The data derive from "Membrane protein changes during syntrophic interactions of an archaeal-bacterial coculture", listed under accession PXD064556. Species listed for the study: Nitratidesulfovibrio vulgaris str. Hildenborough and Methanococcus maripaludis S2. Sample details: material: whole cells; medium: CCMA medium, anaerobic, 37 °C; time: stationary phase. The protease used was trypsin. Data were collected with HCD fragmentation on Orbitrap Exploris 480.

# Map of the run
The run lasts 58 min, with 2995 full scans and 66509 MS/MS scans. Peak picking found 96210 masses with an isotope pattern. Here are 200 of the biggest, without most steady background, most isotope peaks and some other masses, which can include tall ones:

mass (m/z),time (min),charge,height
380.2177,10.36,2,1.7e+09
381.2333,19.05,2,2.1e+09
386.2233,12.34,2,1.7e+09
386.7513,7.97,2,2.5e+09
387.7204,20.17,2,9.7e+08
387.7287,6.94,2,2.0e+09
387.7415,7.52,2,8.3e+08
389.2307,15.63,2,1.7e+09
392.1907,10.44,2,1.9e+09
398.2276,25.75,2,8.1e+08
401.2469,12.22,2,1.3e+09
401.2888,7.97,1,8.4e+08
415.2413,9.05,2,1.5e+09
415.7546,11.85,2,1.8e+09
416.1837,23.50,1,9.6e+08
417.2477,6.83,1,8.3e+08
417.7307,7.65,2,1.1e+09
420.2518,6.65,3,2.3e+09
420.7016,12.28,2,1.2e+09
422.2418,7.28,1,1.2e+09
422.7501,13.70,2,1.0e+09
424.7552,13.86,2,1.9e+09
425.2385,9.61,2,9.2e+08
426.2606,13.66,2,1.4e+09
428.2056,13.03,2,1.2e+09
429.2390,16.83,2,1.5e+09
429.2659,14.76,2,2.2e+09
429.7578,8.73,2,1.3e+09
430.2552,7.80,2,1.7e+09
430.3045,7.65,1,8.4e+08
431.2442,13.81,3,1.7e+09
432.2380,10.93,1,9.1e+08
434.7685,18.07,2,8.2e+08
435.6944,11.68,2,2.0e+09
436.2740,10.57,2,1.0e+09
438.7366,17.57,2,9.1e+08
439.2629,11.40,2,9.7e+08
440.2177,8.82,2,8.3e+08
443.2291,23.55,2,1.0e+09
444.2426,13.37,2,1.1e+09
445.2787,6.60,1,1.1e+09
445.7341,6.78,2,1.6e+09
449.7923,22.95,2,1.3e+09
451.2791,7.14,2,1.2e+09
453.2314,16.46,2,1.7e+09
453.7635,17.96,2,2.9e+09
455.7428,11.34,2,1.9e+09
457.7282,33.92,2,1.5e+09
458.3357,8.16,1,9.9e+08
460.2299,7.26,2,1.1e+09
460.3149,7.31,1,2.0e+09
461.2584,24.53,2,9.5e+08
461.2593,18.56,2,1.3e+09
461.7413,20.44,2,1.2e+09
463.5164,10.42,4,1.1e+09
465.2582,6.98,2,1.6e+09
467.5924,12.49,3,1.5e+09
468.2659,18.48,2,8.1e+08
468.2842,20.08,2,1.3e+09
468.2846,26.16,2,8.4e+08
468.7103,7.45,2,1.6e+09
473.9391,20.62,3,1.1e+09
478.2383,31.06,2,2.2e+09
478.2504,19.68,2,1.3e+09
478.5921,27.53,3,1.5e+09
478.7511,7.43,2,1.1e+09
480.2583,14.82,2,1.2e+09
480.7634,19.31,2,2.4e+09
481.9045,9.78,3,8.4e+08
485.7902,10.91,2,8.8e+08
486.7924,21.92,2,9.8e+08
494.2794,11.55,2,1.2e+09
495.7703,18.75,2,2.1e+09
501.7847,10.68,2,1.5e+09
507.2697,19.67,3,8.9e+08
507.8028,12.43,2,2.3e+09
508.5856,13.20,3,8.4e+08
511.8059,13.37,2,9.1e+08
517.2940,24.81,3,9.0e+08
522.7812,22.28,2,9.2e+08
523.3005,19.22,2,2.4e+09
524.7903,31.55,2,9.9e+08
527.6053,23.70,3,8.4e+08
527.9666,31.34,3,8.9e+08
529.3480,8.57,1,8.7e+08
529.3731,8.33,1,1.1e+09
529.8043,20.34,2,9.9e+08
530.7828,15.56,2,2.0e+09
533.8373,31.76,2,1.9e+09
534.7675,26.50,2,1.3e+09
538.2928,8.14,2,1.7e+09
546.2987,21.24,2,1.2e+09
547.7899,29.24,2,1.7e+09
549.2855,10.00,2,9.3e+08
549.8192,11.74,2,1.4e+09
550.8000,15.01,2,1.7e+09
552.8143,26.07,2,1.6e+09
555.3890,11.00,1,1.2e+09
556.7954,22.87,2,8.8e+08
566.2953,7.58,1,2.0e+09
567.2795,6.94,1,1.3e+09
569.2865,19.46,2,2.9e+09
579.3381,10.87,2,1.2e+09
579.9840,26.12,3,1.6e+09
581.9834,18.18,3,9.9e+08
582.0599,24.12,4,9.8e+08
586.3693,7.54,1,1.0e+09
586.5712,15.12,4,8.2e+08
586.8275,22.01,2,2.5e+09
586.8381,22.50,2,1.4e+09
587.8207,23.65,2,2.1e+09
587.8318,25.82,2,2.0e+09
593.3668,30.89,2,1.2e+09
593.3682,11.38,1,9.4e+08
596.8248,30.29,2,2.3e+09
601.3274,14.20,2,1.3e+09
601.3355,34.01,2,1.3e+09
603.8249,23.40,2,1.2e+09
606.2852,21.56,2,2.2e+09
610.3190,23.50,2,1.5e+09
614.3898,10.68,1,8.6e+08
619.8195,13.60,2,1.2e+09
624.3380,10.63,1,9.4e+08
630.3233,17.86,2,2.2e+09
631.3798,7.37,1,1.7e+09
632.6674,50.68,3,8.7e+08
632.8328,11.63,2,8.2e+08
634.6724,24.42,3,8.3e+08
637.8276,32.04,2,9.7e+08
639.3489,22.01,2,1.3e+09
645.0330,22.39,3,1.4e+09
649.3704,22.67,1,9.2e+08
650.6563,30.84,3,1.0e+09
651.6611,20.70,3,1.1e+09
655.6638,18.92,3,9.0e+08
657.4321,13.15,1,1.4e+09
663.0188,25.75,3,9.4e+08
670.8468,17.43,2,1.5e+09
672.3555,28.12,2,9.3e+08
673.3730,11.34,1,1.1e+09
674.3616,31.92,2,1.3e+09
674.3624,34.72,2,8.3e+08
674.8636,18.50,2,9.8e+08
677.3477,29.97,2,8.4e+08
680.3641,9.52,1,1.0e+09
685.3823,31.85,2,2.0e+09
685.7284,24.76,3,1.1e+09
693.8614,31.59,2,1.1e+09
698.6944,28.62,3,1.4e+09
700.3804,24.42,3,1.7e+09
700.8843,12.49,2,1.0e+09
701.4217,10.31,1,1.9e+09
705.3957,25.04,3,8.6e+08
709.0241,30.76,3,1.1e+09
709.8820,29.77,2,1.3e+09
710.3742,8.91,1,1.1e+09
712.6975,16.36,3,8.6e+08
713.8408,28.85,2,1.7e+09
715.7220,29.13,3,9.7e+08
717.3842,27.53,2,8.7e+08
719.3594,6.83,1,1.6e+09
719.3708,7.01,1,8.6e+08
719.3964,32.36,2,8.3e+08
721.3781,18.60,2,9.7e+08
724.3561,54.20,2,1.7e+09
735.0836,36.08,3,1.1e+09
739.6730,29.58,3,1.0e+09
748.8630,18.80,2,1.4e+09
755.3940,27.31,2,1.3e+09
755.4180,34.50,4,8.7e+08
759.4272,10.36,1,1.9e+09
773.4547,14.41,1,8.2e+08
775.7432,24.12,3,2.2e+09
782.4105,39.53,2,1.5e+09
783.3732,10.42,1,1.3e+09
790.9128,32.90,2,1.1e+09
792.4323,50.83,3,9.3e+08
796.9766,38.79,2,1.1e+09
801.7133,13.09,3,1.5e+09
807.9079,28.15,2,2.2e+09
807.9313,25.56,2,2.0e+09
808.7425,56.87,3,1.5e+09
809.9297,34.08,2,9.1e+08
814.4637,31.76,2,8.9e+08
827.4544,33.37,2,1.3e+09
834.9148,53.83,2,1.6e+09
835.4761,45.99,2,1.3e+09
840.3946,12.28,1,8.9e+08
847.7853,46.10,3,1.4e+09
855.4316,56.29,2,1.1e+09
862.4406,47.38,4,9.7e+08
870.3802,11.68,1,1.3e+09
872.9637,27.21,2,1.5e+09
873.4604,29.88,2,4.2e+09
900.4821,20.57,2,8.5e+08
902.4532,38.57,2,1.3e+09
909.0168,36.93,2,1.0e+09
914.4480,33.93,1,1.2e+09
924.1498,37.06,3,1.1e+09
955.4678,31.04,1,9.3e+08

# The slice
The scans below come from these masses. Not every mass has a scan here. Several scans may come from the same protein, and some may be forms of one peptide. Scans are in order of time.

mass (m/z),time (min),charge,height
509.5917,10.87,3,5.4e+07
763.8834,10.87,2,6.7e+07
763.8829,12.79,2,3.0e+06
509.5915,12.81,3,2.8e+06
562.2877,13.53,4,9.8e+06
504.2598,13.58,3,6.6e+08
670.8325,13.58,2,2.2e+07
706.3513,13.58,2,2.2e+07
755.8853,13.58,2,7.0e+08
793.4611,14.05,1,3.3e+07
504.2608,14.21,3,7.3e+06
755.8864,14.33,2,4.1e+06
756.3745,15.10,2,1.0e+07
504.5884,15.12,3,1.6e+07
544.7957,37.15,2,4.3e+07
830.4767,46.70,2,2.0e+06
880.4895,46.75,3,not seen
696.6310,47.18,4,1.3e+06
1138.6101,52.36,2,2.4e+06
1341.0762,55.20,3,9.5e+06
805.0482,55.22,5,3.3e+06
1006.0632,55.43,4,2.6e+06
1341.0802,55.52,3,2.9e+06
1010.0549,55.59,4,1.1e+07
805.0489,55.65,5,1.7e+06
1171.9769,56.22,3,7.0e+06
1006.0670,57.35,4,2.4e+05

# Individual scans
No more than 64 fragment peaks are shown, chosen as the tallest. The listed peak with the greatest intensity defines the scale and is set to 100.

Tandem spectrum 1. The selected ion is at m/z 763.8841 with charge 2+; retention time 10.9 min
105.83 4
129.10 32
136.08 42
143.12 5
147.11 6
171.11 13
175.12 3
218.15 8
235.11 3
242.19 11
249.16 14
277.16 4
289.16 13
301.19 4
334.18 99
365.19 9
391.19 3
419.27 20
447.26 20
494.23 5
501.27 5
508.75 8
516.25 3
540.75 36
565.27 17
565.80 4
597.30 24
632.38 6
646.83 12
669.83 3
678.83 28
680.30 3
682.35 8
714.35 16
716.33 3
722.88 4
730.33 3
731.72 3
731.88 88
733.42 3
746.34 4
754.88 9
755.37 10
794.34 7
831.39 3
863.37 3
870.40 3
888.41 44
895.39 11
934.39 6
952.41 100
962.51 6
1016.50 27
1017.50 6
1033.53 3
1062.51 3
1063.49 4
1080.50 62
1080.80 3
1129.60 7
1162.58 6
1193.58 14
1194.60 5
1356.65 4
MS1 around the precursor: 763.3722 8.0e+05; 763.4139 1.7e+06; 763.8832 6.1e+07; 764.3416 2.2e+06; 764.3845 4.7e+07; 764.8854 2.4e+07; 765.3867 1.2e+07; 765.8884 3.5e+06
Best hit: VAYIKGTNDAEM(ox)AK
How sure: 99%
Identified fragments:
129.10  y1-18
136.08  Imm-Y
143.12  a2
147.11  y1
171.11  b2
218.15  y2
235.11  AY internal
242.19  IK internal
249.16  YI-28 internal
277.16  YI internal
301.19  y3-64
334.18  b3
365.19  y3
419.27  a4
447.26  b4
494.23  y4
501.27  y5-64
508.75  b10-17^2
540.75  y10^2
565.27  y5
597.30  y11^2
632.38  b6
646.83  y12-64^2
669.83  y12-18^2
678.83  y12^2
680.30  y6
682.35  y13-64^2
714.35  y13^2
730.33  y7-64
731.88  prec-64^2
733.42  b7
754.88  prec-18^2
755.37  prec-17^2
794.34  y7
888.41  y9-64
895.39  y8
934.39  y9-18
952.41  y9
962.51  b9
1016.50  b10-17
1033.53  b10
1080.50  y10
1162.58  b11
1193.58  y11
1356.65  y12

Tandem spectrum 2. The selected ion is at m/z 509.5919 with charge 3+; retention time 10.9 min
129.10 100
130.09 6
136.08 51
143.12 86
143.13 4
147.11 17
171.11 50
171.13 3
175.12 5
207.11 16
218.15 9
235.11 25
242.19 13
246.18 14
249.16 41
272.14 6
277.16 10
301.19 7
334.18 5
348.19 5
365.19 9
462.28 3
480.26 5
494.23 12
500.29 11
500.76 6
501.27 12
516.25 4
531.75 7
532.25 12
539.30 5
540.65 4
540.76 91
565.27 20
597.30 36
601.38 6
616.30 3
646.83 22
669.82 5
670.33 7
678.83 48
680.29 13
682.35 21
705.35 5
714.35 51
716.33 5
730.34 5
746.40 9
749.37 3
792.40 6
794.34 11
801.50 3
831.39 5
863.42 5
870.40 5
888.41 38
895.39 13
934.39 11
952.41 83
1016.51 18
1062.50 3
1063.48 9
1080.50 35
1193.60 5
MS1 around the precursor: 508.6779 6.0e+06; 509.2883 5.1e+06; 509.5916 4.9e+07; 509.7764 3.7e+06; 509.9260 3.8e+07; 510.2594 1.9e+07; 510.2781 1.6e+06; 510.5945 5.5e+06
The same neutral mass as scan 1, at another charge and at about the same time. Recurring here: scan 1's y8, y9, y10, y10^2, y11, y11^2, y12^2 and y13^2.
Best hit: VAYIKGTNDAEM(ox)AK
How sure: 99%
Identified fragments:
129.10  y1-18
130.09  y1-17
136.08  Imm-Y
143.12  a2
147.11  y1
171.11  b2
207.11  AY-28 internal
218.15  y2
235.11  AY internal
242.19  IK internal
249.16  YI-28 internal
277.16  YI internal
301.19  y3-64
334.18  b3
348.19  AYI internal
365.19  y3
462.28  YIKG internal
494.23  y4
501.27  y5-64
531.75  y10-18^2
532.25  y10-17^2
540.76  y10^2
565.27  y5
597.30  y11^2
616.30  y6-64
646.83  y12-64^2
669.82  y12-18^2
670.33  y12-18^2 isotope
678.83  y12^2
680.29  y6
682.35  y13-64^2
705.35  y13-18^2
714.35  y13^2
730.34  y7-64
794.34  y7
831.39  y8-64
888.41  y9-64
895.39  y8
934.39  y9-18
952.41  y9
1016.51  b10-17
1062.50  y10-18
1063.48  y10-17
1080.50  y10
1193.60  y11

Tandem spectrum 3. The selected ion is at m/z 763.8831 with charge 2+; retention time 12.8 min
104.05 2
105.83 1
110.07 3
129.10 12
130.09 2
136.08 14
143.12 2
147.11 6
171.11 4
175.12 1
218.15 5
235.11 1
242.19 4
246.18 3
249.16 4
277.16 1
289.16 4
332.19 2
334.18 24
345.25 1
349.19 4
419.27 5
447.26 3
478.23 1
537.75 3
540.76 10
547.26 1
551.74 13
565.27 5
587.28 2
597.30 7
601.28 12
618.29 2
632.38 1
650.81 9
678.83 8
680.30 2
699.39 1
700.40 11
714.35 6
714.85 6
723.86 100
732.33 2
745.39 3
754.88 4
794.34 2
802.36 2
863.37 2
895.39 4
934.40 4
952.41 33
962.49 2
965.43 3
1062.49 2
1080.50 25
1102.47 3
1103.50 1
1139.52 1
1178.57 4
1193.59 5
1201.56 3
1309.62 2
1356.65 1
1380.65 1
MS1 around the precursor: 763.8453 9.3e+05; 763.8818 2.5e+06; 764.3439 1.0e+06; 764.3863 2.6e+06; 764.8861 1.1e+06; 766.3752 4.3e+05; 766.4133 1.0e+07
The same precursor as scan 1, but 2 min later. Shared peaks include scan 1's y9, y10, y10^2, y11, y11^2, y12, y12^2 and y13^2.
Best hit: VAYIKGTNDAEM(ox)AK
How sure: 99%
Identified fragments:
104.05  Imm-M
129.10  y1-18
130.09  y1-17
136.08  Imm-Y
143.12  a2
147.11  y1
171.11  b2
218.15  y2
235.11  AY internal
242.19  IK internal
249.16  YI-28 internal
277.16  YI internal
334.18  b3
419.27  a4
447.26  b4
540.76  y10^2
547.26  y5-18
565.27  y5
597.30  y11^2
632.38  b6
678.83  y12^2
680.30  y6
714.35  y13^2
714.85  y13^2 isotope
754.88  prec-18^2
794.34  y7
895.39  y8
934.40  y9-18
952.41  y9
962.49  b9
1062.49  y10-18
1080.50  y10
1193.59  y11
1309.62  b12
1356.65  y12
1380.65  b13

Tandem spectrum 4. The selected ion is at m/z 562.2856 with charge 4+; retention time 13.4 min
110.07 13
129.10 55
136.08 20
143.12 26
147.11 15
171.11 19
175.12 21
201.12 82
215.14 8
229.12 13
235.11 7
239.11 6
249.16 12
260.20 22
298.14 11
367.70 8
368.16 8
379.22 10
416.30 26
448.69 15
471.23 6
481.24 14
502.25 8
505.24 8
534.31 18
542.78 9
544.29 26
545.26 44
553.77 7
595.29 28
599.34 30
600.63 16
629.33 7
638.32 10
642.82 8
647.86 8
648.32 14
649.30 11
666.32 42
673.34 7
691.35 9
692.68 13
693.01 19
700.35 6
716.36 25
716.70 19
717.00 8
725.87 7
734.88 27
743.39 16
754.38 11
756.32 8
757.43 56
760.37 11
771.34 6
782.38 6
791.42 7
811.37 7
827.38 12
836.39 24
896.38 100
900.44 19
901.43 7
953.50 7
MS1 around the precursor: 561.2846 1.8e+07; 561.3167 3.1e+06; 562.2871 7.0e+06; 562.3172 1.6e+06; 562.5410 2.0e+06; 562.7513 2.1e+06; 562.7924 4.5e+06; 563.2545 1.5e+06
Compared with scan 2, this peptide measures about 719.36 Da heavier. Recurring here: scan 2's b2 and y1. Moved by the same mass, divided by the ion's charge: scan 2's y10^2 to 900.44 (y17^2 here).
Best hit: VAYIKGTNDAEMAKNGHADLK
How sure: 90%
Identified fragments:
110.07  Imm-H
129.10  y1-18
136.08  Imm-Y
143.12  a2
147.11  y1
171.11  b2
260.20  y2
505.24  y14^3
542.78  y10^2
600.63  y17^3
638.32  y18^3
642.82  y12^2
692.68  y19^3
693.01  y19^3 isotope
716.36  y20^3
754.38  y7
827.38  y16-18^2
836.39  y16^2
900.44  y17^2

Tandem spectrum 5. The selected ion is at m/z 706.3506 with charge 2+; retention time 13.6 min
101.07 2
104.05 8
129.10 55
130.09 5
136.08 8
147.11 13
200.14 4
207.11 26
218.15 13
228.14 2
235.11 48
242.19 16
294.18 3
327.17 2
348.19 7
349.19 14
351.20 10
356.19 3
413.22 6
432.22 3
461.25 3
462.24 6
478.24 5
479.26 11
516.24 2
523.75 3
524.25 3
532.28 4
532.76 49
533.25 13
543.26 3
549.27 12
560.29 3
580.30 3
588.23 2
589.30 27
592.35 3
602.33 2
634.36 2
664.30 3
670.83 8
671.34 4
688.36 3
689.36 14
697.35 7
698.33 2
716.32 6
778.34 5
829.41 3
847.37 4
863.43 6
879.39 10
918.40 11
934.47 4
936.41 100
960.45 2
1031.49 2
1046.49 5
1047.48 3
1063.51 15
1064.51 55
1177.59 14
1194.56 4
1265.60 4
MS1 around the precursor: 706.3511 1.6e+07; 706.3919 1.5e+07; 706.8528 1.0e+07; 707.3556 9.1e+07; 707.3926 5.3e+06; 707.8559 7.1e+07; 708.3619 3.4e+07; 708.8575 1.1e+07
Compared with scan 3, the neutral mass is about 115.07 Da lighter. The peaks in common include scan 3's y1 and y2. Moved by the same mass: that scan's b12 to 1194.56 (b11 here).
Best hit: AYIKGTNDAEMAK
How sure: 99%
Identified fragments:
104.05  Imm-M
129.10  y1-18
130.09  y1-17
136.08  Imm-Y
147.11  y1
200.14  y2-18
207.11  a2
218.15  y2
235.11  b2
242.19  IK internal
348.19  b3
349.19  y3
432.22  b8^2
478.24  y4
523.75  y10-18^2
524.25  y10-17^2
532.76  y10^2
549.27  y5
580.30  y11-18^2
589.30  y11^2
634.36  b6
664.30  y6
670.83  y12^2
697.35  prec-18^2
778.34  y7
863.43  b8
879.39  y8
918.40  y9-18
934.47  b9
936.41  y9
1046.49  b10-17
1047.48  y10-17
1063.51  b10
1064.51  y10
1177.59  y11
1194.56  b11

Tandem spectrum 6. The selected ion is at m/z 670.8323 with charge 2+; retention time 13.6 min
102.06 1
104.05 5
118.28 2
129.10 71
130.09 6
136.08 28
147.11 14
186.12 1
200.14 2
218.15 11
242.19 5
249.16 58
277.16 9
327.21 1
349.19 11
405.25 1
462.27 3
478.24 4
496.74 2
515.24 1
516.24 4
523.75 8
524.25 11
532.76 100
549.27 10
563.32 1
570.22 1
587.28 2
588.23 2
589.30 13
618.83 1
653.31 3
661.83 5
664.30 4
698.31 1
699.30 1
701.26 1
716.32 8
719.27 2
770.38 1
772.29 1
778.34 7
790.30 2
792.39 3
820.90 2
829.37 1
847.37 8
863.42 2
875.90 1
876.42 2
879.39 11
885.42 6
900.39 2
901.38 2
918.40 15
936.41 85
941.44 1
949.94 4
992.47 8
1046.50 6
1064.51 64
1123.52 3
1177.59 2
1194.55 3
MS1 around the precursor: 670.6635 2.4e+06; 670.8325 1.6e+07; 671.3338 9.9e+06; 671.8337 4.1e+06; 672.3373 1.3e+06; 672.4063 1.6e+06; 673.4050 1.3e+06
Against scan 5, the neutral mass is about 71.04 Da lighter. The two peak together, so the shorter may have broken off the longer in the ion source. Recurring here: scan 5's y6, y7, y8, y9, y10, y10^2, y11 and y11^2. Shifted by that mass: scan 5's b3 to 277.16 (b2 here), b6 to 563.32 (b5 here), b8 to 792.39 (b7 here), b9 to 863.42 (b8 here), b10 to 992.47 (b9 here).
Best hit: YIKGTNDAEMAK
How sure: 99%
Identified fragments:
102.06  Imm-E
104.05  Imm-M
129.10  y1-18
130.09  y1-17
136.08  Imm-Y
147.11  y1
186.12  KG internal
200.14  y2-18
218.15  y2
242.19  IK internal
249.16  a2
277.16  b2
349.19  y3
405.25  b3
462.27  b4
478.24  y4
496.74  b9^2
523.75  y10-18^2
524.25  y10-17^2
532.76  y10^2
549.27  y5
563.32  b5
589.30  y11^2
661.83  prec-18^2
664.30  y6
778.34  y7
792.39  b7
863.42  b8
879.39  y8
918.40  y9-18
936.41  y9
992.47  b9
1046.50  y10-18
1064.51  y10
1123.52  b10
1177.59  y11
1194.55  b11

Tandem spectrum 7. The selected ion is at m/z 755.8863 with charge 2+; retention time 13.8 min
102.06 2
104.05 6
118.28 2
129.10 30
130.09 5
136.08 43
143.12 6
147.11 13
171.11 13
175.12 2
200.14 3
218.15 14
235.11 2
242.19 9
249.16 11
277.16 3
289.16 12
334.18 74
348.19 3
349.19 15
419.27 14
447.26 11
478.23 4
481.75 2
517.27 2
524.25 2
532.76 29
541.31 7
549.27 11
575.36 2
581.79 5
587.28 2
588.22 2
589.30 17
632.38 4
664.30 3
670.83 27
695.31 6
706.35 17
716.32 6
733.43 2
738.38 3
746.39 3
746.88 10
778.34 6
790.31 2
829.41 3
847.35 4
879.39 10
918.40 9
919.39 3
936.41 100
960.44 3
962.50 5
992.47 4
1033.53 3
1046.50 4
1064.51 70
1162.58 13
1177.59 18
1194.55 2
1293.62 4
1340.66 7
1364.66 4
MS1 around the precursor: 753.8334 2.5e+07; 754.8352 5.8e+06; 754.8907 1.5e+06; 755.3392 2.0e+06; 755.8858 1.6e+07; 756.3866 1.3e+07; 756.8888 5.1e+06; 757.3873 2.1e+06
Relative to scan 3, the neutral mass is about 15.99 Da lighter. Recurring here: scan 3's b2, b3, b4, b6, b9, y1 and y2. Moved by the same mass: that scan's b12 to 1293.62, b13 to 1364.66, y5 to 549.27, y6 to 664.30, y7 to 778.34.
Best hit: VAYIKGTNDAEMAK
How sure: 99%
Identified fragments:
102.06  Imm-E
104.05  Imm-M
129.10  y1-18
130.09  y1-17
136.08  Imm-Y
143.12  a2
147.11  y1
171.11  b2
200.14  y2-18
218.15  y2
235.11  AY internal
242.19  IK internal
249.16  YI-28 internal
277.16  YI internal
334.18  b3
348.19  AYI internal
349.19  y3
419.27  a4
447.26  b4
478.23  y4
481.75  b9^2
517.27  b10^2
524.25  y10-17^2
532.76  y10^2
549.27  y5
575.36  b5
581.79  b11^2
589.30  y11^2
632.38  b6
664.30  y6
670.83  y12^2
706.35  y13^2
733.43  b7
746.88  prec-18^2
778.34  y7
879.39  y8
918.40  y9-18
919.39  y9-17
936.41  y9
962.50  b9
1033.53  b10
1046.50  y10-18
1064.51  y10
1162.58  b11
1177.59  y11
1293.62  b12
1340.66  y12
1364.66  b13

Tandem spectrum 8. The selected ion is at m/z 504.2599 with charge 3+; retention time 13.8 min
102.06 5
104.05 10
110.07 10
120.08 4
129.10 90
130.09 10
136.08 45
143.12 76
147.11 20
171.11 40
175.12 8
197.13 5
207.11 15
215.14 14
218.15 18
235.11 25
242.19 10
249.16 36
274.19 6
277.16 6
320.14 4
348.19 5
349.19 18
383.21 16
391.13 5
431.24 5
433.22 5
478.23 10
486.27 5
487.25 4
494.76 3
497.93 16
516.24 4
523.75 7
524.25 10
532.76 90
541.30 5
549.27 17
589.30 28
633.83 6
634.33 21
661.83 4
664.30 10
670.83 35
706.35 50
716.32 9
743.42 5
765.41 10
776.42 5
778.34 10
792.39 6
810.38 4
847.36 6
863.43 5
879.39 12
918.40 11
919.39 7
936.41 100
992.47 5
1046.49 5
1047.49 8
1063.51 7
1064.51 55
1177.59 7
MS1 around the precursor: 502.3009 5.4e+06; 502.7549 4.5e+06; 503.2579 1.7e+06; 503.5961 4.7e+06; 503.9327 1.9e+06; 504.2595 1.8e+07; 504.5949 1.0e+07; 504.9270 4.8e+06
The same neutral mass as scan 7, in a different charge state and at about the same time. Recurring here: scan 7's y8, y9, y10, y10^2, y11, y11^2, y12^2 and y13^2.
Best hit: VAYIKGTNDAEMAK
How sure: 99%
Identified fragments:
102.06  Imm-E
104.05  Imm-M
129.10  y1-18
130.09  y1-17
136.08  Imm-Y
143.12  a2
147.11  y1
171.11  b2
207.11  AY-28 internal
218.15  y2
235.11  AY internal
242.19  IK internal
249.16  YI-28 internal
277.16  YI internal
348.19  AYI internal
349.19  y3
478.23  y4
523.75  y10-18^2
524.25  y10-17^2
532.76  y10^2
549.27  y5
589.30  y11^2
661.83  y12-18^2
664.30  y6
670.83  y12^2
706.35  y13^2
778.34  y7
879.39  y8
918.40  y9-18
919.39  y9-17
936.41  y9
1046.49  y10-18
1047.49  y10-17
1064.51  y10
1177.59  y11

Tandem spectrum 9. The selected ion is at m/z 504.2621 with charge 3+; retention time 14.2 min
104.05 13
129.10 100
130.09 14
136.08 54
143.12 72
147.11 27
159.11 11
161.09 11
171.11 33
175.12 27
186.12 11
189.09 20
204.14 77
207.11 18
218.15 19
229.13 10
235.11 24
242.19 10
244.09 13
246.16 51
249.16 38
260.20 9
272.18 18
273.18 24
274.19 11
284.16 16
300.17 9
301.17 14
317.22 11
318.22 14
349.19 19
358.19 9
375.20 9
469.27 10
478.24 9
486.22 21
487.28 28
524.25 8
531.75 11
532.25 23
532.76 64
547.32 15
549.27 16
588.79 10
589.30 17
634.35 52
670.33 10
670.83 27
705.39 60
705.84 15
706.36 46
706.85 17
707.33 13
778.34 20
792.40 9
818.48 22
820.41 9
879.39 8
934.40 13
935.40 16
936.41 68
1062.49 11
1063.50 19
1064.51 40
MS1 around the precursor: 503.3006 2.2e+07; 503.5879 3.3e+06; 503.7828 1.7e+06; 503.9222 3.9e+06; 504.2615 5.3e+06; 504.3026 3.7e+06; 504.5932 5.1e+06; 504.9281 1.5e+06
The same neutral mass as scan 7, at another charge and at about the same time. Recurring here: that scan's y5, y7, y8, y9, y10, y10^2, y11^2 and y12^2.
Best hit: VAYIKGTNDAEMAK
How sure: 99%
Identified fragments:
104.05  Imm-M
129.10  y1-18
130.09  y1-17
136.08  Imm-Y
143.12  a2
147.11  y1
171.11  b2
218.15  y2
349.19  y3
478.24  y4
524.25  y10-17^2
532.76  y10^2
549.27  y5
589.30  y11^2
670.83  y12^2
778.34  y7
879.39  y8
936.41  y9
1064.51  y10

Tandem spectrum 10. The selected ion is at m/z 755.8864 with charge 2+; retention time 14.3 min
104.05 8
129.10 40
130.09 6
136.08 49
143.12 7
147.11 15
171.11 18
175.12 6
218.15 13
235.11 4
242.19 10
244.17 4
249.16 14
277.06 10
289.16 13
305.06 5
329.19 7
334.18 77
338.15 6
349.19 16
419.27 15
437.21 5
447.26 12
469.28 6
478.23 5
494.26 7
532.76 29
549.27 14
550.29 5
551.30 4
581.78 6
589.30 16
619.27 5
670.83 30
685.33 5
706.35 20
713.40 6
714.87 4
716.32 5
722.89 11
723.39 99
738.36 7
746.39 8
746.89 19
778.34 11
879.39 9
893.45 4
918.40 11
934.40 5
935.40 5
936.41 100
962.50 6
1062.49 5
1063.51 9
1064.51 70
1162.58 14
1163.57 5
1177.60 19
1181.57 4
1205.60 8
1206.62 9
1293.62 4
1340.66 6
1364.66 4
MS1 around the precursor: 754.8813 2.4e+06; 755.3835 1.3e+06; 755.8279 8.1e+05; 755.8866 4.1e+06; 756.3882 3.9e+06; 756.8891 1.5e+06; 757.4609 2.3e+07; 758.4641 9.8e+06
The same precursor as scan 7. The peaks in common include scan 7's y9, y10, y10^2, y11, y11^2, y12, y12^2 and y13^2.
Best hit: VAYIKGTNDAEMAK
How sure: 99%
Identified fragments:
104.05  Imm-M
129.10  y1-18
130.09  y1-17
136.08  Imm-Y
143.12  a2
147.11  y1
171.11  b2
218.15  y2
235.11  AY internal
242.19  IK internal
334.18  b3
349.19  y3
419.27  a4
447.26  b4
478.23  y4
532.76  y10^2
549.27  y5
589.30  y11^2
670.83  y12^2
706.35  y13^2
746.89  prec-18^2
778.34  y7
879.39  y8
918.40  y9-18
936.41  y9
962.50  b9
1064.51  y10
1162.58  b11
1177.60  y11
1293.62  b12
1340.66  y12
1364.66  b13

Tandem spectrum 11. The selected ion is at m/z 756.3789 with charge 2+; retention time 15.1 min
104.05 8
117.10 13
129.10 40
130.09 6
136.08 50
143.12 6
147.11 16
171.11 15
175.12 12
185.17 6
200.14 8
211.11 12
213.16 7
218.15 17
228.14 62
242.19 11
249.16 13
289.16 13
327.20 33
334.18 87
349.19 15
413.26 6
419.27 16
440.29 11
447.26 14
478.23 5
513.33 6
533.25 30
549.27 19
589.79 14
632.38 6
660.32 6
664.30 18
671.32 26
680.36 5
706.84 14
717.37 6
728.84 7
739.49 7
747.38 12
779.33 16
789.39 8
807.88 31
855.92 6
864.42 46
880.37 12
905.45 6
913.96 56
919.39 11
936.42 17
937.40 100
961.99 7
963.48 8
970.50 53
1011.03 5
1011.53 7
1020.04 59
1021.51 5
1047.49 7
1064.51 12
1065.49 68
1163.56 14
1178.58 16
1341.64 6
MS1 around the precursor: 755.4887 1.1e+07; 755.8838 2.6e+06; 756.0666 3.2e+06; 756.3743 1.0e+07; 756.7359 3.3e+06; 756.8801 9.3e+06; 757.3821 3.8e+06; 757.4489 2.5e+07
Against scan 9, the neutral mass is about 0.98 Da heavier. Recurring here: scan 9's b2, y1, y2, y3, y4 and y5. Shifted by that mass, divided by the ion's charge: that scan's y7 to 779.33, y8 to 880.37, y9 to 937.40, y10 to 1065.49, y10^2 to 533.25.
Best hit: VAYIKGTN(deam)DAEMAK
How sure: 99%
Identified fragments:
104.05  Imm-M
129.10  y1-18
130.09  y1-17
136.08  Imm-Y
143.12  a2
147.11  y1
171.11  b2
200.14  y2-18
218.15  y2
242.19  IK internal
334.18  b3
349.19  y3
419.27  a4
447.26  b4
478.23  y4
533.25  y10^2
549.27  y5
589.79  y11^2
632.38  b6
664.30  y6
671.32  y12^2
706.84  y13^2
747.38  prec-18^2
779.33  y7
880.37  y8
919.39  y9-18
937.40  y9
963.48  b9
1047.49  y10-18
1065.49  y10
1163.56  b11
1178.58  y11
1341.64  y12

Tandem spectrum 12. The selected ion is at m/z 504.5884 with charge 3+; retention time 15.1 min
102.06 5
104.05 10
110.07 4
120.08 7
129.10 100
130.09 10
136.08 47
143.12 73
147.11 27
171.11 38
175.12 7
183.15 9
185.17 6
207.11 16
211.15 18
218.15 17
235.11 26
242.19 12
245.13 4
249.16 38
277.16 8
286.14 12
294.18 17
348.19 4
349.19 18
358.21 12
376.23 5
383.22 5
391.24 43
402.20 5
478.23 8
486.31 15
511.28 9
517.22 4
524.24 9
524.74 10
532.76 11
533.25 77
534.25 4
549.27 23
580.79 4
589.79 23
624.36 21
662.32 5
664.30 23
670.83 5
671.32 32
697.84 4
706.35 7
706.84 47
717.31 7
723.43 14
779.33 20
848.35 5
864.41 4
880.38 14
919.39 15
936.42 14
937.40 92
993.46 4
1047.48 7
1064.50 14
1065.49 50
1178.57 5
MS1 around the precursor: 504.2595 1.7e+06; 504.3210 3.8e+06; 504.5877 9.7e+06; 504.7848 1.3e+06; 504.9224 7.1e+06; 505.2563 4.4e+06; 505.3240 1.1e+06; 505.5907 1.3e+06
The same neutral mass as scan 11, in a different charge state and at about the same time. Shared peaks include that scan's y8, y9, y10, y10^2, y11, y11^2, y12^2 and y13^2.
Best hit: VAYIKGTN(deam)DAEMAK
How sure: 99%
Identified fragments:
102.06  Imm-E
104.05  Imm-M
129.10  y1-18
130.09  y1-17
136.08  Imm-Y
143.12  a2
147.11  y1
171.11  b2
207.11  AY-28 internal
218.15  y2
235.11  AY internal
242.19  IK internal
249.16  YI-28 internal
277.16  YI internal
348.19  AYI internal
349.19  y3
358.21  b7-18^2
402.20  KGTN(deam) internal
478.23  y4
524.24  y10-18^2
524.74  y10-17^2
533.25  y10^2
549.27  y5
580.79  y11-18^2
589.79  y11^2
662.32  y12-18^2
664.30  y6
671.32  y12^2
697.84  y13-18^2
706.84  y13^2
779.33  y7
880.38  y8
919.39  y9-18
937.40  y9
1047.48  y10-18
1065.49  y10
1178.57  y11

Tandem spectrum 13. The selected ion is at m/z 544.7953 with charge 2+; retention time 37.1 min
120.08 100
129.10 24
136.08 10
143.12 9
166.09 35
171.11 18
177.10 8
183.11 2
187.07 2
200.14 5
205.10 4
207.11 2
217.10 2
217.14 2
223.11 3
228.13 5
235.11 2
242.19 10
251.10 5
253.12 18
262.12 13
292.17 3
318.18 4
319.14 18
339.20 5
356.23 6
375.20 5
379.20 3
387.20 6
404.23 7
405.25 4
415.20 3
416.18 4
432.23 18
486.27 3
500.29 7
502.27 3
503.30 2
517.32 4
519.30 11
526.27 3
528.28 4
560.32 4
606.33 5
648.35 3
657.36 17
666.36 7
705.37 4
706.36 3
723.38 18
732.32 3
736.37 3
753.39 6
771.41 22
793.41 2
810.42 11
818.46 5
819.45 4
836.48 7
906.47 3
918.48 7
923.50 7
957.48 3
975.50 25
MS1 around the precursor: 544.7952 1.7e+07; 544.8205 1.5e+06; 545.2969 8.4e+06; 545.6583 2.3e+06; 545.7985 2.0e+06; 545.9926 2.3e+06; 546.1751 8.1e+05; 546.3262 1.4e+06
Best hit: LGFNLKYSF
How sure: 99%
Identified fragments:
120.08  Imm-F
136.08  Imm-Y
143.12  a2
166.09  y1
171.11  b2
177.10  GF-28 internal
200.14  NL-28 internal
205.10  GF internal
223.11  YS-28 internal
228.13  NL internal
235.11  y2-18
242.19  LK internal
251.10  YS internal
253.12  y2
262.12  FN internal
292.17  KY internal
318.18  b3
319.14  GFN internal
356.23  NLK internal
375.20  FNL internal
379.20  KYS internal
404.23  a4
405.25  LKY internal
415.20  b4-17
416.18  y3
432.23  b4
503.30  FNLK internal
519.30  NLKY internal
526.27  y4-18
528.28  b5-17
657.36  y5
753.39  y6-18
771.41  y6
818.46  b7-18
819.45  b7-17
836.48  b7
906.47  b8-17
918.48  y7
923.50  b8
957.48  y8-18
975.50  y8

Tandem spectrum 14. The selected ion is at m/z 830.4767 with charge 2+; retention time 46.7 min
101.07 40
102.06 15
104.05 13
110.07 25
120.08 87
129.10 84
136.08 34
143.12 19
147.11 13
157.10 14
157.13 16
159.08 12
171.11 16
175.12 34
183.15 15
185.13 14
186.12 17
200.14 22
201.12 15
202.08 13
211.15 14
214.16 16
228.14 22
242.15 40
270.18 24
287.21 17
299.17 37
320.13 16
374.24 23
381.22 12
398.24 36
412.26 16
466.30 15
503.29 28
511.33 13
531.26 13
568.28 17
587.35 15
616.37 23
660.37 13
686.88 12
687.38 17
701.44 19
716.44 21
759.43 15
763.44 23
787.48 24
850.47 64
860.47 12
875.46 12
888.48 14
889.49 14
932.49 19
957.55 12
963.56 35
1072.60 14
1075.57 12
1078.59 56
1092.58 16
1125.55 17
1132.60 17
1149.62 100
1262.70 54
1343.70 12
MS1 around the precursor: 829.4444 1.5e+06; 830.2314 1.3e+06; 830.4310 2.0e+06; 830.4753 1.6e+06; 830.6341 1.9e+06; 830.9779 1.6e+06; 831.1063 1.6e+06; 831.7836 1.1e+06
Best hit: VGLQLADISFIENLK
How sure: 99%
Identified fragments:
101.07  Imm-Q
102.06  Imm-E
120.08  Imm-F
129.10  a2
143.12  GL-28 internal
147.11  y1
157.10  b2
157.13  LA-28 internal
171.11  GL internal
185.13  LA internal
200.14  NL-28 internal
201.12  IS internal
214.16  LQ-28 internal
228.14  NL internal
242.15  LQ internal
270.18  b3
299.17  GLQ internal
374.24  y3
381.22  b4-17
398.24  b4
412.26  GLQL internal
503.29  y4
511.33  b5
616.37  y5
686.88  y12-18^2
687.38  y12-17^2
763.44  y6
850.47  y7
963.56  y8
1078.59  y9
1132.60  y10-17
1149.62  y10
1262.70  y11

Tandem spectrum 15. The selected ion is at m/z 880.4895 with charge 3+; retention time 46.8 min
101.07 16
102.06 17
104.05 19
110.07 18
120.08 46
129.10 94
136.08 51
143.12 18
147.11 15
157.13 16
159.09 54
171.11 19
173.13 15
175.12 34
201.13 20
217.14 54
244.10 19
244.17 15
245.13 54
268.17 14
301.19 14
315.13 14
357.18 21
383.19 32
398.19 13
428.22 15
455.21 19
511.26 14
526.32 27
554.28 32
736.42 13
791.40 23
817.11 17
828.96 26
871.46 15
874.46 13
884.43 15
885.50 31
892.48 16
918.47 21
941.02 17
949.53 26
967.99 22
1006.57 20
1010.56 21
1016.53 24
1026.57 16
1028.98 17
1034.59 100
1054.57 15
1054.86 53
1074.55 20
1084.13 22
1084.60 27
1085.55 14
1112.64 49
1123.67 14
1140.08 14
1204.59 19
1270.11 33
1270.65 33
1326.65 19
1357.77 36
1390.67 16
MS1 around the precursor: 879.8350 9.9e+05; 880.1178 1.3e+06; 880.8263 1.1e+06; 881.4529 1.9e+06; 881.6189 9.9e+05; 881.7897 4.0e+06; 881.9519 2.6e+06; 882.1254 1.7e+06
Best hit: AGTWGVGLQLADISFIENLKHTLR
How sure: 99%
Identified fragments:
101.07  a2
102.06  Imm-E
110.07  Imm-H
120.08  Imm-F
159.09  Imm-W
175.12  y1
357.18  IEN internal
398.19  b4-18
428.22  QLAD internal
455.21  b5-18
526.32  y4
554.28  b6-18
828.96  y14^2
885.50  y15^2
941.02  y16-17^2
949.53  y16^2
1026.57  a11
1034.59  y18^2
1054.57  b11
1084.13  y19^2
1112.64  y20^2
1123.67  y9
1357.77  y11

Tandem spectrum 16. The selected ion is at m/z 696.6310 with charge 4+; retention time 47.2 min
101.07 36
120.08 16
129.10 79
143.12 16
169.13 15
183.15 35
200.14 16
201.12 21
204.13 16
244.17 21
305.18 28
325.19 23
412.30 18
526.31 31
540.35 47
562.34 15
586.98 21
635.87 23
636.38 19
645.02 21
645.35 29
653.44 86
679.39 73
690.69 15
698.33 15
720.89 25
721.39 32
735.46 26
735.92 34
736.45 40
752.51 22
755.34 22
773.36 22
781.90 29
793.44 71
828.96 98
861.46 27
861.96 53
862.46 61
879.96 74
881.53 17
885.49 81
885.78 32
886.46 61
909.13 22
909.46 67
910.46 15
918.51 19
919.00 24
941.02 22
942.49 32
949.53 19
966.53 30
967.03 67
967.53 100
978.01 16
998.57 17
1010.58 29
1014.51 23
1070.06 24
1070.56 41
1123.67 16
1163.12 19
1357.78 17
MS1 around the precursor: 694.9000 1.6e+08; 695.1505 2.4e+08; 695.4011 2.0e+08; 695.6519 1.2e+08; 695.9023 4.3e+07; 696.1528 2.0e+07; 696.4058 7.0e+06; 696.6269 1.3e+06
Compared with scan 15, this peptide measures about 144.05 Da heavier. Shared peaks include scan 15's y4, y9, y11, y14^2, y15^2 and y16^2.
Best hit: SGAGTWGVGLQLADISFIENLKHTLR
How sure: 90%
Identified fragments:
101.07  Imm-Q
120.08  Imm-F
526.31  y4
562.34  y9^2
635.87  y10^2
679.39  y11^2
698.33  b8-18
735.92  y12^2
755.34  b9-18
773.36  b9
793.44  y13^2
828.96  y14^2
881.53  y7
885.49  y15^2
941.02  y16-17^2
949.53  y16^2
1010.58  y8
1014.51  b11
1123.67  y9
1357.78  y11

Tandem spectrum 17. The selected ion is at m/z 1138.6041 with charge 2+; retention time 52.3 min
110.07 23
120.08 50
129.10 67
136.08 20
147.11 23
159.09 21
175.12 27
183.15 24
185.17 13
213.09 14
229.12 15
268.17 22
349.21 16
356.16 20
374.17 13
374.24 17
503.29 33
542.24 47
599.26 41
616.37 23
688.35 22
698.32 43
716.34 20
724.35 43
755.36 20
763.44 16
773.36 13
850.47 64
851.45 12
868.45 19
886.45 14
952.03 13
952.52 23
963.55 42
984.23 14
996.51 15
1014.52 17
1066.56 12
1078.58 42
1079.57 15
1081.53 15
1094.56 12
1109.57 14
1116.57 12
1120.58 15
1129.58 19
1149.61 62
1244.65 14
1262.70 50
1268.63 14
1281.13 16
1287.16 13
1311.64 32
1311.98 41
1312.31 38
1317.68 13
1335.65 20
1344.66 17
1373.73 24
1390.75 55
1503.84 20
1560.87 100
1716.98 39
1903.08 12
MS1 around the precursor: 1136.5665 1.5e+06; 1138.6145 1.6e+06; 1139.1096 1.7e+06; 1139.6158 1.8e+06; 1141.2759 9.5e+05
Against scan 16, the neutral mass is about 507.30 Da lighter. Shared peaks include scan 16's b9 and b11. Shifted by that mass: that scan's y7 to 374.24 (y3 here), y8 to 503.29 (y4 here), y9 to 616.37 (y5 here), y11 to 850.47 (y7 here).
Best hit: SGAGTWGVGLQLADISFIENLK
How sure: 99%
Identified fragments:
120.08  Imm-F
129.10  y1-18
147.11  y1
159.09  Imm-W
229.12  DI internal
356.16  b5-18
374.17  b5
374.24  y3
503.29  y4
542.24  b6-18
599.26  b7-18
616.37  y5
688.35  a8
698.32  b8-18
716.34  b8
755.36  b9-18
763.44  y6
773.36  b9
850.47  y7
868.45  b10-18
886.45  b10
952.03  y17^2
952.52  y17^2 isotope
963.55  y8
1014.52  b11
1078.58  y9
1109.57  b12-18
1129.58  prec-18^2
1149.61  y10
1262.70  y11
1373.73  y12-17
1390.75  y12
1503.84  y13
1560.87  y14
1716.98  y16

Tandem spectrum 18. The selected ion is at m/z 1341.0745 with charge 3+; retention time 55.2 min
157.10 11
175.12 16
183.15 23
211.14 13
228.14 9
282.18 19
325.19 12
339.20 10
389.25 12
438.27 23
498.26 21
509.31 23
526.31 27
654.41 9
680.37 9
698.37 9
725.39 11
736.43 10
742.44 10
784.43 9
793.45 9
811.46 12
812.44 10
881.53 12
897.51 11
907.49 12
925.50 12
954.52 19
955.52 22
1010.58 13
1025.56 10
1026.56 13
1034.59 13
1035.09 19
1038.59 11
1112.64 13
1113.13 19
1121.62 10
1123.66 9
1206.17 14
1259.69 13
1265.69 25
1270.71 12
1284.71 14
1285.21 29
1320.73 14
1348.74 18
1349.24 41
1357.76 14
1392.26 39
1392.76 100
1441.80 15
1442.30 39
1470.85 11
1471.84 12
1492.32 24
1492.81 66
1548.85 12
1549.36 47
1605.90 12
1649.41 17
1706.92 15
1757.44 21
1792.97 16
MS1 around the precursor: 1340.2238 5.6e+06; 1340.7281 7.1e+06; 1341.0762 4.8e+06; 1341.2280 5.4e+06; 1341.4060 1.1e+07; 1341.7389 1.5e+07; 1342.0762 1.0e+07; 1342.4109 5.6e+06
Compared with scan 16, the neutral mass is about 1237.71 Da heavier. The peaks in common include scan 16's y4, y7, y8, y9, y11 and y13^2.
Best hit: VGAPIATDSLLTVSGAGTWGVGLQLADISFIENLKHTLR
How sure: 99%
Identified fragments:
157.10  b2
175.12  y1
183.15  PI-28 internal
211.14  PI internal
228.14  b3
282.18  API internal
325.19  b4
339.20  GAPI internal
389.25  y3
438.27  b5
498.26  PIATD internal
509.31  b6
526.31  y4
654.41  y5
725.39  b8
784.43  y13-18^2
793.45  y13^2
881.53  y7
907.49  b10-18
925.50  b10
1010.58  y8
1034.59  y18^2
1035.09  y18^2 isotope
1038.59  b11
1112.64  y20^2
1113.13  y20^2 isotope
1121.62  b12-18
1123.66  y9
1284.71  y23^2
1285.21  y23^2 isotope
1348.74  y25^2
1349.24  y25^2 isotope
1357.76  y11
1392.26  y26^2
1392.76  y26^2 isotope
1441.80  y27^2
1442.30  y27^2 isotope
1470.85  y12
1471.84  y12 isotope
1492.32  y28^2
1492.81  b17-18
1548.85  y29^2
Looks chimeric with: TLAQIEQLGLDIDMLAPDHGLIFR [z=2] - y6 742.44, b8 897.51, y8 954.52, y9 1025.56

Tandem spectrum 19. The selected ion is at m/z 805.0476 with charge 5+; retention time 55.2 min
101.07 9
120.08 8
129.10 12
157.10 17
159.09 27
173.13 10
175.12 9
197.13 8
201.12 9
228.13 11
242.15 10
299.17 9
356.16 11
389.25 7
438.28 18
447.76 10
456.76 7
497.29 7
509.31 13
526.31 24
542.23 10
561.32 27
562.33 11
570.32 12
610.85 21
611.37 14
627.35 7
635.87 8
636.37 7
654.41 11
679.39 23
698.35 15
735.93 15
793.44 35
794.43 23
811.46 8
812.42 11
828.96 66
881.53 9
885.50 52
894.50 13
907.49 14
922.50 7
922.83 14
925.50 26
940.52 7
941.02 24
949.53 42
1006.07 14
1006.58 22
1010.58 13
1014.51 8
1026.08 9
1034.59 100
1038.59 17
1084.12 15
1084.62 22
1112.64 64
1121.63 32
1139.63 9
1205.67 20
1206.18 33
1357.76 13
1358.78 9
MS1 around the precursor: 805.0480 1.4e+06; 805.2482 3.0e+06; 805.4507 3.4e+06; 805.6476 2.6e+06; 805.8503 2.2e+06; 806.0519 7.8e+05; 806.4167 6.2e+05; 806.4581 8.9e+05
Same neutral mass as scan 18, at another charge and at about the same time. Shared peaks include that scan's y4, y5, y7, y8, y11, y13^2, y18^2 and y20^2.
Best hit: VGAPIATDSLLTVSGAGTWGVGLQLADISFIENLKHTLR
How sure: 99%
Identified fragments:
101.07  Imm-Q
120.08  Imm-F
129.10  a2
157.10  b2
159.09  Imm-W
173.13  SL-28 internal
175.12  y1
201.12  SL internal
228.13  b3
242.15  LQ internal
299.17  GLQ internal
389.25  y3
438.28  b5
509.31  b6
526.31  y4
562.33  y9^2
627.35  y10-17^2
635.87  y10^2
654.41  y5
679.39  y11^2
735.93  y12^2
793.44  y13^2
812.42  b9
828.96  y14^2
881.53  y7
885.50  y15^2
907.49  b10-18
925.50  b10
940.52  y16-18^2
941.02  y16-17^2
949.53  y16^2
1006.07  y17^2
1006.58  y17^2 isotope
1010.58  y8
1026.08  y18-17^2
1034.59  y18^2
1038.59  b11
1084.12  y19^2
1084.62  y19^2 isotope
1112.64  y20^2
1121.63  b12-18
1139.63  b12
1205.67  y21^2
1206.18  y21^2 isotope
1357.76  y11

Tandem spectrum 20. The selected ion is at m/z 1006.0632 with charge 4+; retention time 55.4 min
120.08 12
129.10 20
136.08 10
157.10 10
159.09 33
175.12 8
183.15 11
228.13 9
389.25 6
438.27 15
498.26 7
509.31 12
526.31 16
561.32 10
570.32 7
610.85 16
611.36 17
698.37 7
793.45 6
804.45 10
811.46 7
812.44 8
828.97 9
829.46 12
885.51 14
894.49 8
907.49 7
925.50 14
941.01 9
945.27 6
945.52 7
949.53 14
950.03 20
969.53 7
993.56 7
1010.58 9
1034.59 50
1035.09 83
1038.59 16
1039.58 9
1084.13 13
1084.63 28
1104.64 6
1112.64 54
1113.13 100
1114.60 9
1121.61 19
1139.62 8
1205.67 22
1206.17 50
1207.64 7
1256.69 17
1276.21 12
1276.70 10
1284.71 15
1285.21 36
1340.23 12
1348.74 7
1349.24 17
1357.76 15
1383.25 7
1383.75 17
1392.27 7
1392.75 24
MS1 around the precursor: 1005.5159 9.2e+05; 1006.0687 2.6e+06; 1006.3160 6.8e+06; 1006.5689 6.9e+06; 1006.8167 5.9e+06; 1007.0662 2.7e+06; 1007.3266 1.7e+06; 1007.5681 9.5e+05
Same neutral mass as scan 18, at another charge and at about the same time. Recurring here: that scan's y8, y11, y13^2, y18^2, y20^2, y23^2, y25^2 and y26^2.
Best hit: VGAPIATDSLLTVSGAGTWGVGLQLADISFIENLKHTLR
How sure: 90%
Identified fragments:
120.08  Imm-F
129.10  a2
157.10  b2
159.09  Imm-W
175.12  y1
228.13  b3
389.25  y3
438.27  b5
498.26  PIATD internal
509.31  b6
526.31  y4
793.45  y13^2
828.97  y14^2
829.46  y14^2 isotope
885.51  y15^2
907.49  b10-18
925.50  b10
941.01  y16-17^2
949.53  y16^2
950.03  y16^2 isotope
993.56  y8-17
1010.58  y8
1034.59  y18^2
1035.09  y18^2 isotope
1038.59  b11
1084.13  y19^2
1084.63  y19^2 isotope
1112.64  y20^2
1113.13  y20^2 isotope
1121.61  b12-18
1139.62  b12
1205.67  y21^2
1206.17  y21^2 isotope
1276.21  y23-17^2
1284.71  y23^2
1285.21  y23^2 isotope
1340.23  y25-17^2
1348.74  y25^2
1349.24  y25^2 isotope
1357.76  y11
1383.25  y26-18^2
1383.75  y26-17^2
1392.27  y26^2

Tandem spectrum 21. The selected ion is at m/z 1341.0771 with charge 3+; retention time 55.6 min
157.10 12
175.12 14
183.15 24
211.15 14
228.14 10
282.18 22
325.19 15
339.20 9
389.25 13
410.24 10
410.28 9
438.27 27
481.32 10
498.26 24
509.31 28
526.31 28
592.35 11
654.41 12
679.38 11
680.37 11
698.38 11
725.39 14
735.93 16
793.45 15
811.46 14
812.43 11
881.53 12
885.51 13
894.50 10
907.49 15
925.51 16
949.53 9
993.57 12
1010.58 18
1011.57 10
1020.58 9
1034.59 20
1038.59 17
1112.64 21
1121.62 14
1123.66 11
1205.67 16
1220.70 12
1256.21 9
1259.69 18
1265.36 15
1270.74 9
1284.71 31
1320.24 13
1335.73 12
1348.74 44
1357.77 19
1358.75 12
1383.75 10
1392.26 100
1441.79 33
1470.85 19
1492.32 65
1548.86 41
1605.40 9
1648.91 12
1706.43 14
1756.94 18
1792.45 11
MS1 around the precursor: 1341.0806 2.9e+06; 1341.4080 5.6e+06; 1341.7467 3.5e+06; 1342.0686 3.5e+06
Same precursor as scan 18 and at about the same time. The peaks in common include that scan's y18^2, y20^2, y23^2, y25^2, y26^2, y27^2, y28^2 and y29^2.
Best hit: VGAPIATDSLLTVSGAGTWGVGLQLADISFIENLKHTLR
How sure: 98%
Identified fragments:
157.10  b2
175.12  y1
183.15  PI-28 internal
211.15  PI internal
228.14  b3
282.18  API internal
325.19  b4
339.20  GAPI internal
389.25  y3
410.28  a5
438.27  b5
481.32  a6
498.26  PIATD internal
509.31  b6
526.31  y4
592.35  b7-18
654.41  y5
679.38  y11^2
725.39  b8
735.93  y12^2
793.45  y13^2
812.43  b9
881.53  y7
885.51  y15^2
907.49  b10-18
925.51  b10
949.53  y16^2
993.57  y8-17
1010.58  y8
1020.58  b11-18
1034.59  y18^2
1038.59  b11
1112.64  y20^2
1121.62  b12-18
1123.66  y9
1205.67  y21^2
1220.70  b13-18
1256.21  y22^2
1265.36  y36^3
1270.74  y10
1284.71  y23^2
1320.24  y24^2
1348.74  y25^2
1357.77  y11
1383.75  y26-17^2
1392.26  y26^2
1441.79  y27^2
1470.85  y12
1492.32  y28^2
1548.86  y29^2
1605.40  y30^2
1648.91  y31^2
1706.43  y32^2
1756.94  y33^2
1792.45  y34^2

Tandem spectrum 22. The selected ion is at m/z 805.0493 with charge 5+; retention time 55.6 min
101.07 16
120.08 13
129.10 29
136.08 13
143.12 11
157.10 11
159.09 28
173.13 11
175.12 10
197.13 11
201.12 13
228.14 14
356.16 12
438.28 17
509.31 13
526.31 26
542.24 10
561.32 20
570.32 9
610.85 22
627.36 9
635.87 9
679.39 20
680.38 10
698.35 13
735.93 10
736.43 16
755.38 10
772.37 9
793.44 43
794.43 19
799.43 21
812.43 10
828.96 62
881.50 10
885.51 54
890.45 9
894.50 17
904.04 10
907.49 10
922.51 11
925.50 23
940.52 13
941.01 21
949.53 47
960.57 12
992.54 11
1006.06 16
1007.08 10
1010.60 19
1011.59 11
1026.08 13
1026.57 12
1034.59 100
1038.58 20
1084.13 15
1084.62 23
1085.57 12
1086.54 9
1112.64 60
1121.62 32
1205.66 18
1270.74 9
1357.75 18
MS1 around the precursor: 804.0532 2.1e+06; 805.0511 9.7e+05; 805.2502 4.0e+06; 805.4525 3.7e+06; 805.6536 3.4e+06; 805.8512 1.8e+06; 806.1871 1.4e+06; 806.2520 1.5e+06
Same neutral mass as scan 21, in a different charge state and at about the same time. The peaks in common include that scan's y11^2, y12^2, y13^2, y15^2, y16^2, y18^2, y20^2 and y21^2.
Best hit: VGAPIATDSLLTVSGAGTWGVGLQLADISFIENLKHTLR
How sure: 99%
Identified fragments:
101.07  Imm-Q
120.08  Imm-F
129.10  a2
157.10  b2
159.09  Imm-W
173.13  SL-28 internal
175.12  y1
201.12  SL internal
228.14  b3
438.28  b5
509.31  b6
526.31  y4
627.36  y10-17^2
635.87  y10^2
679.39  y11^2
735.93  y12^2
736.43  y12^2 isotope
793.44  y13^2
812.43  b9
828.96  y14^2
885.51  y15^2
907.49  b10-18
925.50  b10
940.52  y16-18^2
941.01  y16-17^2
949.53  y16^2
1006.06  y17^2
1010.60  a11
1026.08  y18-17^2
1034.59  y18^2
1038.58  b11
1084.13  y19^2
1084.62  y19^2 isotope
1112.64  y20^2
1121.62  b12-18
1205.66  y21^2
1270.74  y10
1357.75  y11

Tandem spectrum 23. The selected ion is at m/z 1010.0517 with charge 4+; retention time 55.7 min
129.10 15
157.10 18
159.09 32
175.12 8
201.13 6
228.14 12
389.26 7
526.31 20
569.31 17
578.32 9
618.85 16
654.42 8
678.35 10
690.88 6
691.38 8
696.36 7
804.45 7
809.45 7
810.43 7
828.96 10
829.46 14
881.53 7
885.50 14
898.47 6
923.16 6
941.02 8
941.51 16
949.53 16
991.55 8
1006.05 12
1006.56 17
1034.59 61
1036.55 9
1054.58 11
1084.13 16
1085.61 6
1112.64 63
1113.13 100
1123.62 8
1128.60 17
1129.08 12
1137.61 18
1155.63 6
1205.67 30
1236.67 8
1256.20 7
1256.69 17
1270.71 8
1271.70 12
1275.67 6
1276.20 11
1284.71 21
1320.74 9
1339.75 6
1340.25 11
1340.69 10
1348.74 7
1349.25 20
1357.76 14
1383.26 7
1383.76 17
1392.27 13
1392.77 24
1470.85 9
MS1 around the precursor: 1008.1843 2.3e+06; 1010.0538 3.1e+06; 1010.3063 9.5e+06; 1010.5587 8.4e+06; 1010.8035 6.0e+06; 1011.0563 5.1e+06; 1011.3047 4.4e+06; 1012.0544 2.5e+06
Relative to scan 20, this peptide measures about 15.95 Da heavier. Shared peaks include that scan's y16^2, y18^2, y19^2, y20^2, y21^2, y23^2, y25^2 and y26^2.
Best hit: VGAP(ox)IATDSLLTVSGAGTWGVGLQLADISFIENLKHTLR
How sure: 65%
Identified fragments:
129.10  a2
157.10  b2
159.09  Imm-W
175.12  y1
201.13  SL internal
228.14  b3
389.26  y3
526.31  y4
654.42  y5
828.96  y14^2
829.46  y14^2 isotope
881.53  y7
885.50  y15^2
941.02  y16-17^2
941.51  b10
949.53  y16^2
1006.05  y17^2
1006.56  y17^2 isotope
1034.59  y18^2
1036.55  b11-18
1054.58  b11
1084.13  y19^2
1112.64  y20^2
1113.13  y20^2 isotope
1137.61  b12-18
1155.63  b12
1205.67  y21^2
1236.67  b13-18
1256.20  y22^2
1270.71  y10
1276.20  y23-17^2
1284.71  y23^2
1339.75  y11-18
1340.25  y25-17^2
1348.74  y25^2
1349.25  y25^2 isotope
1357.76  y11
1383.26  y26-18^2
1383.76  y26-17^2
1392.27  y26^2
1392.77  y26^2 isotope
1470.85  y12

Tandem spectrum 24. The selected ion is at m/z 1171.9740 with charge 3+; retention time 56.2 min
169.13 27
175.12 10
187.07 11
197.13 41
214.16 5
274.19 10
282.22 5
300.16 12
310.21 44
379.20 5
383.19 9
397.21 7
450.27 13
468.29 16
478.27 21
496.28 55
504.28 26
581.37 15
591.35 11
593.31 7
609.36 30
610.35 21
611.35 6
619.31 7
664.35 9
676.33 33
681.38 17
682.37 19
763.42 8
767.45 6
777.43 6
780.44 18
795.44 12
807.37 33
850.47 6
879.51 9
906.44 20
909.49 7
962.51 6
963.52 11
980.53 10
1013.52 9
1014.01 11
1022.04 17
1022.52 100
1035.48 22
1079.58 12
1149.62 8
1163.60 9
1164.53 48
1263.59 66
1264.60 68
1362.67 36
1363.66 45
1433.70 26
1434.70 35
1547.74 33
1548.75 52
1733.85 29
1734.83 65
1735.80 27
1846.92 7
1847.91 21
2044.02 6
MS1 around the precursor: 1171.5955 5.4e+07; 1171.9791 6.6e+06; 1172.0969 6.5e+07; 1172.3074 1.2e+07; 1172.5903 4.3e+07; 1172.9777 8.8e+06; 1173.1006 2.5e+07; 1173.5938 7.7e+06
Against scan 17, the neutral mass is about 1237.71 Da heavier. The peaks in common include that scan's y6, y7 and y10.
Best hit: VGAPIATDSLLTVSGAGTWGVGLQLADISFIENLK
How sure: 60%
Identified fragments:
610.35  b7
763.42  y6
850.47  y7
1022.04  y19-18^2
1022.52  y19-17^2
1149.62  y10
Looks chimeric with: EGIPVIWNAVVEEVMGDTEVR [z=2] - y1 175.12, b2 187.07, y2 274.19, b3 300.16, b4 397.21, y4 504.28, b6 609.36, y5 619.31, y6 676.33, b7 795.44, y7 807.37, y8 906.44, b8 909.49, y9 1035.48, b10 1079.58, y10 1164.53, y11 1263.59, y14 1547.74

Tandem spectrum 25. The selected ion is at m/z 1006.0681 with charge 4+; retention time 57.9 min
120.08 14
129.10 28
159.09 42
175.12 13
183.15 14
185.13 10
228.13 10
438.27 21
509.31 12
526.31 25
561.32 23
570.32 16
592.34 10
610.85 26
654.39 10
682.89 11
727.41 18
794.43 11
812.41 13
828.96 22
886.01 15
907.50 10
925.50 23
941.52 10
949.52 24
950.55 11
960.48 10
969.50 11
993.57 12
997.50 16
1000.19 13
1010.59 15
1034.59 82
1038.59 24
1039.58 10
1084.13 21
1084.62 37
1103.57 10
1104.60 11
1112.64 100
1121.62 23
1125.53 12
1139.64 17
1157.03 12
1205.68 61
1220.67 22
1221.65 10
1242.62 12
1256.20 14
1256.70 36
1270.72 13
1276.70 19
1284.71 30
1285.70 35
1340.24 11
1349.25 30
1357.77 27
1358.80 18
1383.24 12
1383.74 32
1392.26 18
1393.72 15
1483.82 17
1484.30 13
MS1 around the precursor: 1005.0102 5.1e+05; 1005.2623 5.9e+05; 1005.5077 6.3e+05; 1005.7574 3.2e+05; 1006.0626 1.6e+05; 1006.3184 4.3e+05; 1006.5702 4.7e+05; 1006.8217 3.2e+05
Same precursor as scan 20, but 2 min later. The peaks in common include that scan's y14^2, y16^2, y18^2, y19^2, y20^2, y21^2, y23^2 and y26^2.
Best hit: VGAPIATDSLLTVSGAGTWGVGLQLADISFIENLKHTLR
How sure: 90%
Identified fragments:
120.08  Imm-F
129.10  a2
159.09  Imm-W
175.12  y1
185.13  IA internal
228.13  b3
438.27  b5
509.31  b6
526.31  y4
592.34  b7-18
727.41  y12-17^2
812.41  b9
828.96  y14^2
907.50  b10-18
925.50  b10
949.52  y16^2
993.57  y8-17
1010.59  y8
1034.59  y18^2
1038.59  b11
1084.13  y19^2
1084.62  y19^2 isotope
1112.64  y20^2
1121.62  b12-18
1139.64  b12
1205.68  y21^2
1220.67  b13-18
1256.20  y22^2
1256.70  y22^2 isotope
1270.72  y10
1284.71  y23^2
1340.24  y25-17^2
1357.77  y11
1383.24  y26-18^2
1383.74  y26-17^2
1392.26  y26^2
1483.82  y28-17^2

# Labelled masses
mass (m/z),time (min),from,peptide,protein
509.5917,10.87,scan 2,VAYIKGTNDAEM(ox)AK,Porin (Q72DY0)
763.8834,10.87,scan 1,VAYIKGTNDAEM(ox)AK,Porin (Q72DY0)
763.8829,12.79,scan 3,VAYIKGTNDAEM(ox)AK,Porin (Q72DY0)
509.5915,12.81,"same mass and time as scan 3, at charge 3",VAYIKGTNDAEM(ox)AK,Porin (Q72DY0)
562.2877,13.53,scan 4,VAYIKGTNDAEMAKNGHADLK,Porin (Q72DY0)
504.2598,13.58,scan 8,VAYIKGTNDAEMAK,Porin (Q72DY0)
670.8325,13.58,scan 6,YIKGTNDAEMAK,Porin (Q72DY0)
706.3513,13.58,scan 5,AYIKGTNDAEMAK,Porin (Q72DY0)
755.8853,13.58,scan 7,VAYIKGTNDAEMAK,Porin (Q72DY0)
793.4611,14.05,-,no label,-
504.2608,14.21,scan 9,VAYIKGTNDAEMAK,Porin (Q72DY0)
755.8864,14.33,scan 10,VAYIKGTNDAEMAK,Porin (Q72DY0)
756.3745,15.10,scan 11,VAYIKGTN(deam)DAEMAK,Porin (Q72DY0)
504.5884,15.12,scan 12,VAYIKGTN(deam)DAEMAK,Porin (Q72DY0)
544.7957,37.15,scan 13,LGFNLKYSF,Porin (Q72DY0)
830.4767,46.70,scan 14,VGLQLADISFIENLK,Porin (Q72DY0)
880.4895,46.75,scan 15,AGTWGVGLQLADISFIENLKHTLR,Porin (Q72DY0)
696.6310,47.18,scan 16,SGAGTWGVGLQLADISFIENLKHTLR,Porin (Q72DY0)
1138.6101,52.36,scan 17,SGAGTWGVGLQLADISFIENLK,Porin (Q72DY0)
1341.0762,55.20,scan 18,VGAPIATDSLLTVSGAGTWGVGLQLADISFIENLKHTLR,Porin (Q72DY0)
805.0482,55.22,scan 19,VGAPIATDSLLTVSGAGTWGVGLQLADISFIENLKHTLR,Porin (Q72DY0)
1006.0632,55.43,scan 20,VGAPIATDSLLTVSGAGTWGVGLQLADISFIENLKHTLR,Porin (Q72DY0)
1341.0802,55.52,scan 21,VGAPIATDSLLTVSGAGTWGVGLQLADISFIENLKHTLR,Porin (Q72DY0)
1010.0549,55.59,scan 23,VGAP(ox)IATDSLLTVSGAGTWGVGLQLADISFIENLKHTLR (uncertain),"Porin (Q72DY0), if the peptide is right"
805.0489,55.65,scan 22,VGAPIATDSLLTVSGAGTWGVGLQLADISFIENLKHTLR,Porin (Q72DY0)
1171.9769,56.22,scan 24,VGAPIATDSLLTVSGAGTWGVGLQLADISFIENLK (uncertain),"Porin (Q72DY0), if the peptide is right"
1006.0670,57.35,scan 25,VGAPIATDSLLTVSGAGTWGVGLQLADISFIENLKHTLR,Porin (Q72DY0)

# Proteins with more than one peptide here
- Scans 1, 2, 3, 4, 5, 6, 7, 8, 9, 10, 11, 12, 13, 14, 15, 16, 17, 18, 19, 20, 21, 22 and 25: 10 peptides of Porin (DVU_0799, Q72DY0, Nitratidesulfovibrio vulgaris). These scans cover residues 341-400 and 458-466 of its 466 residues. Scans 23 and 24 may belong here too.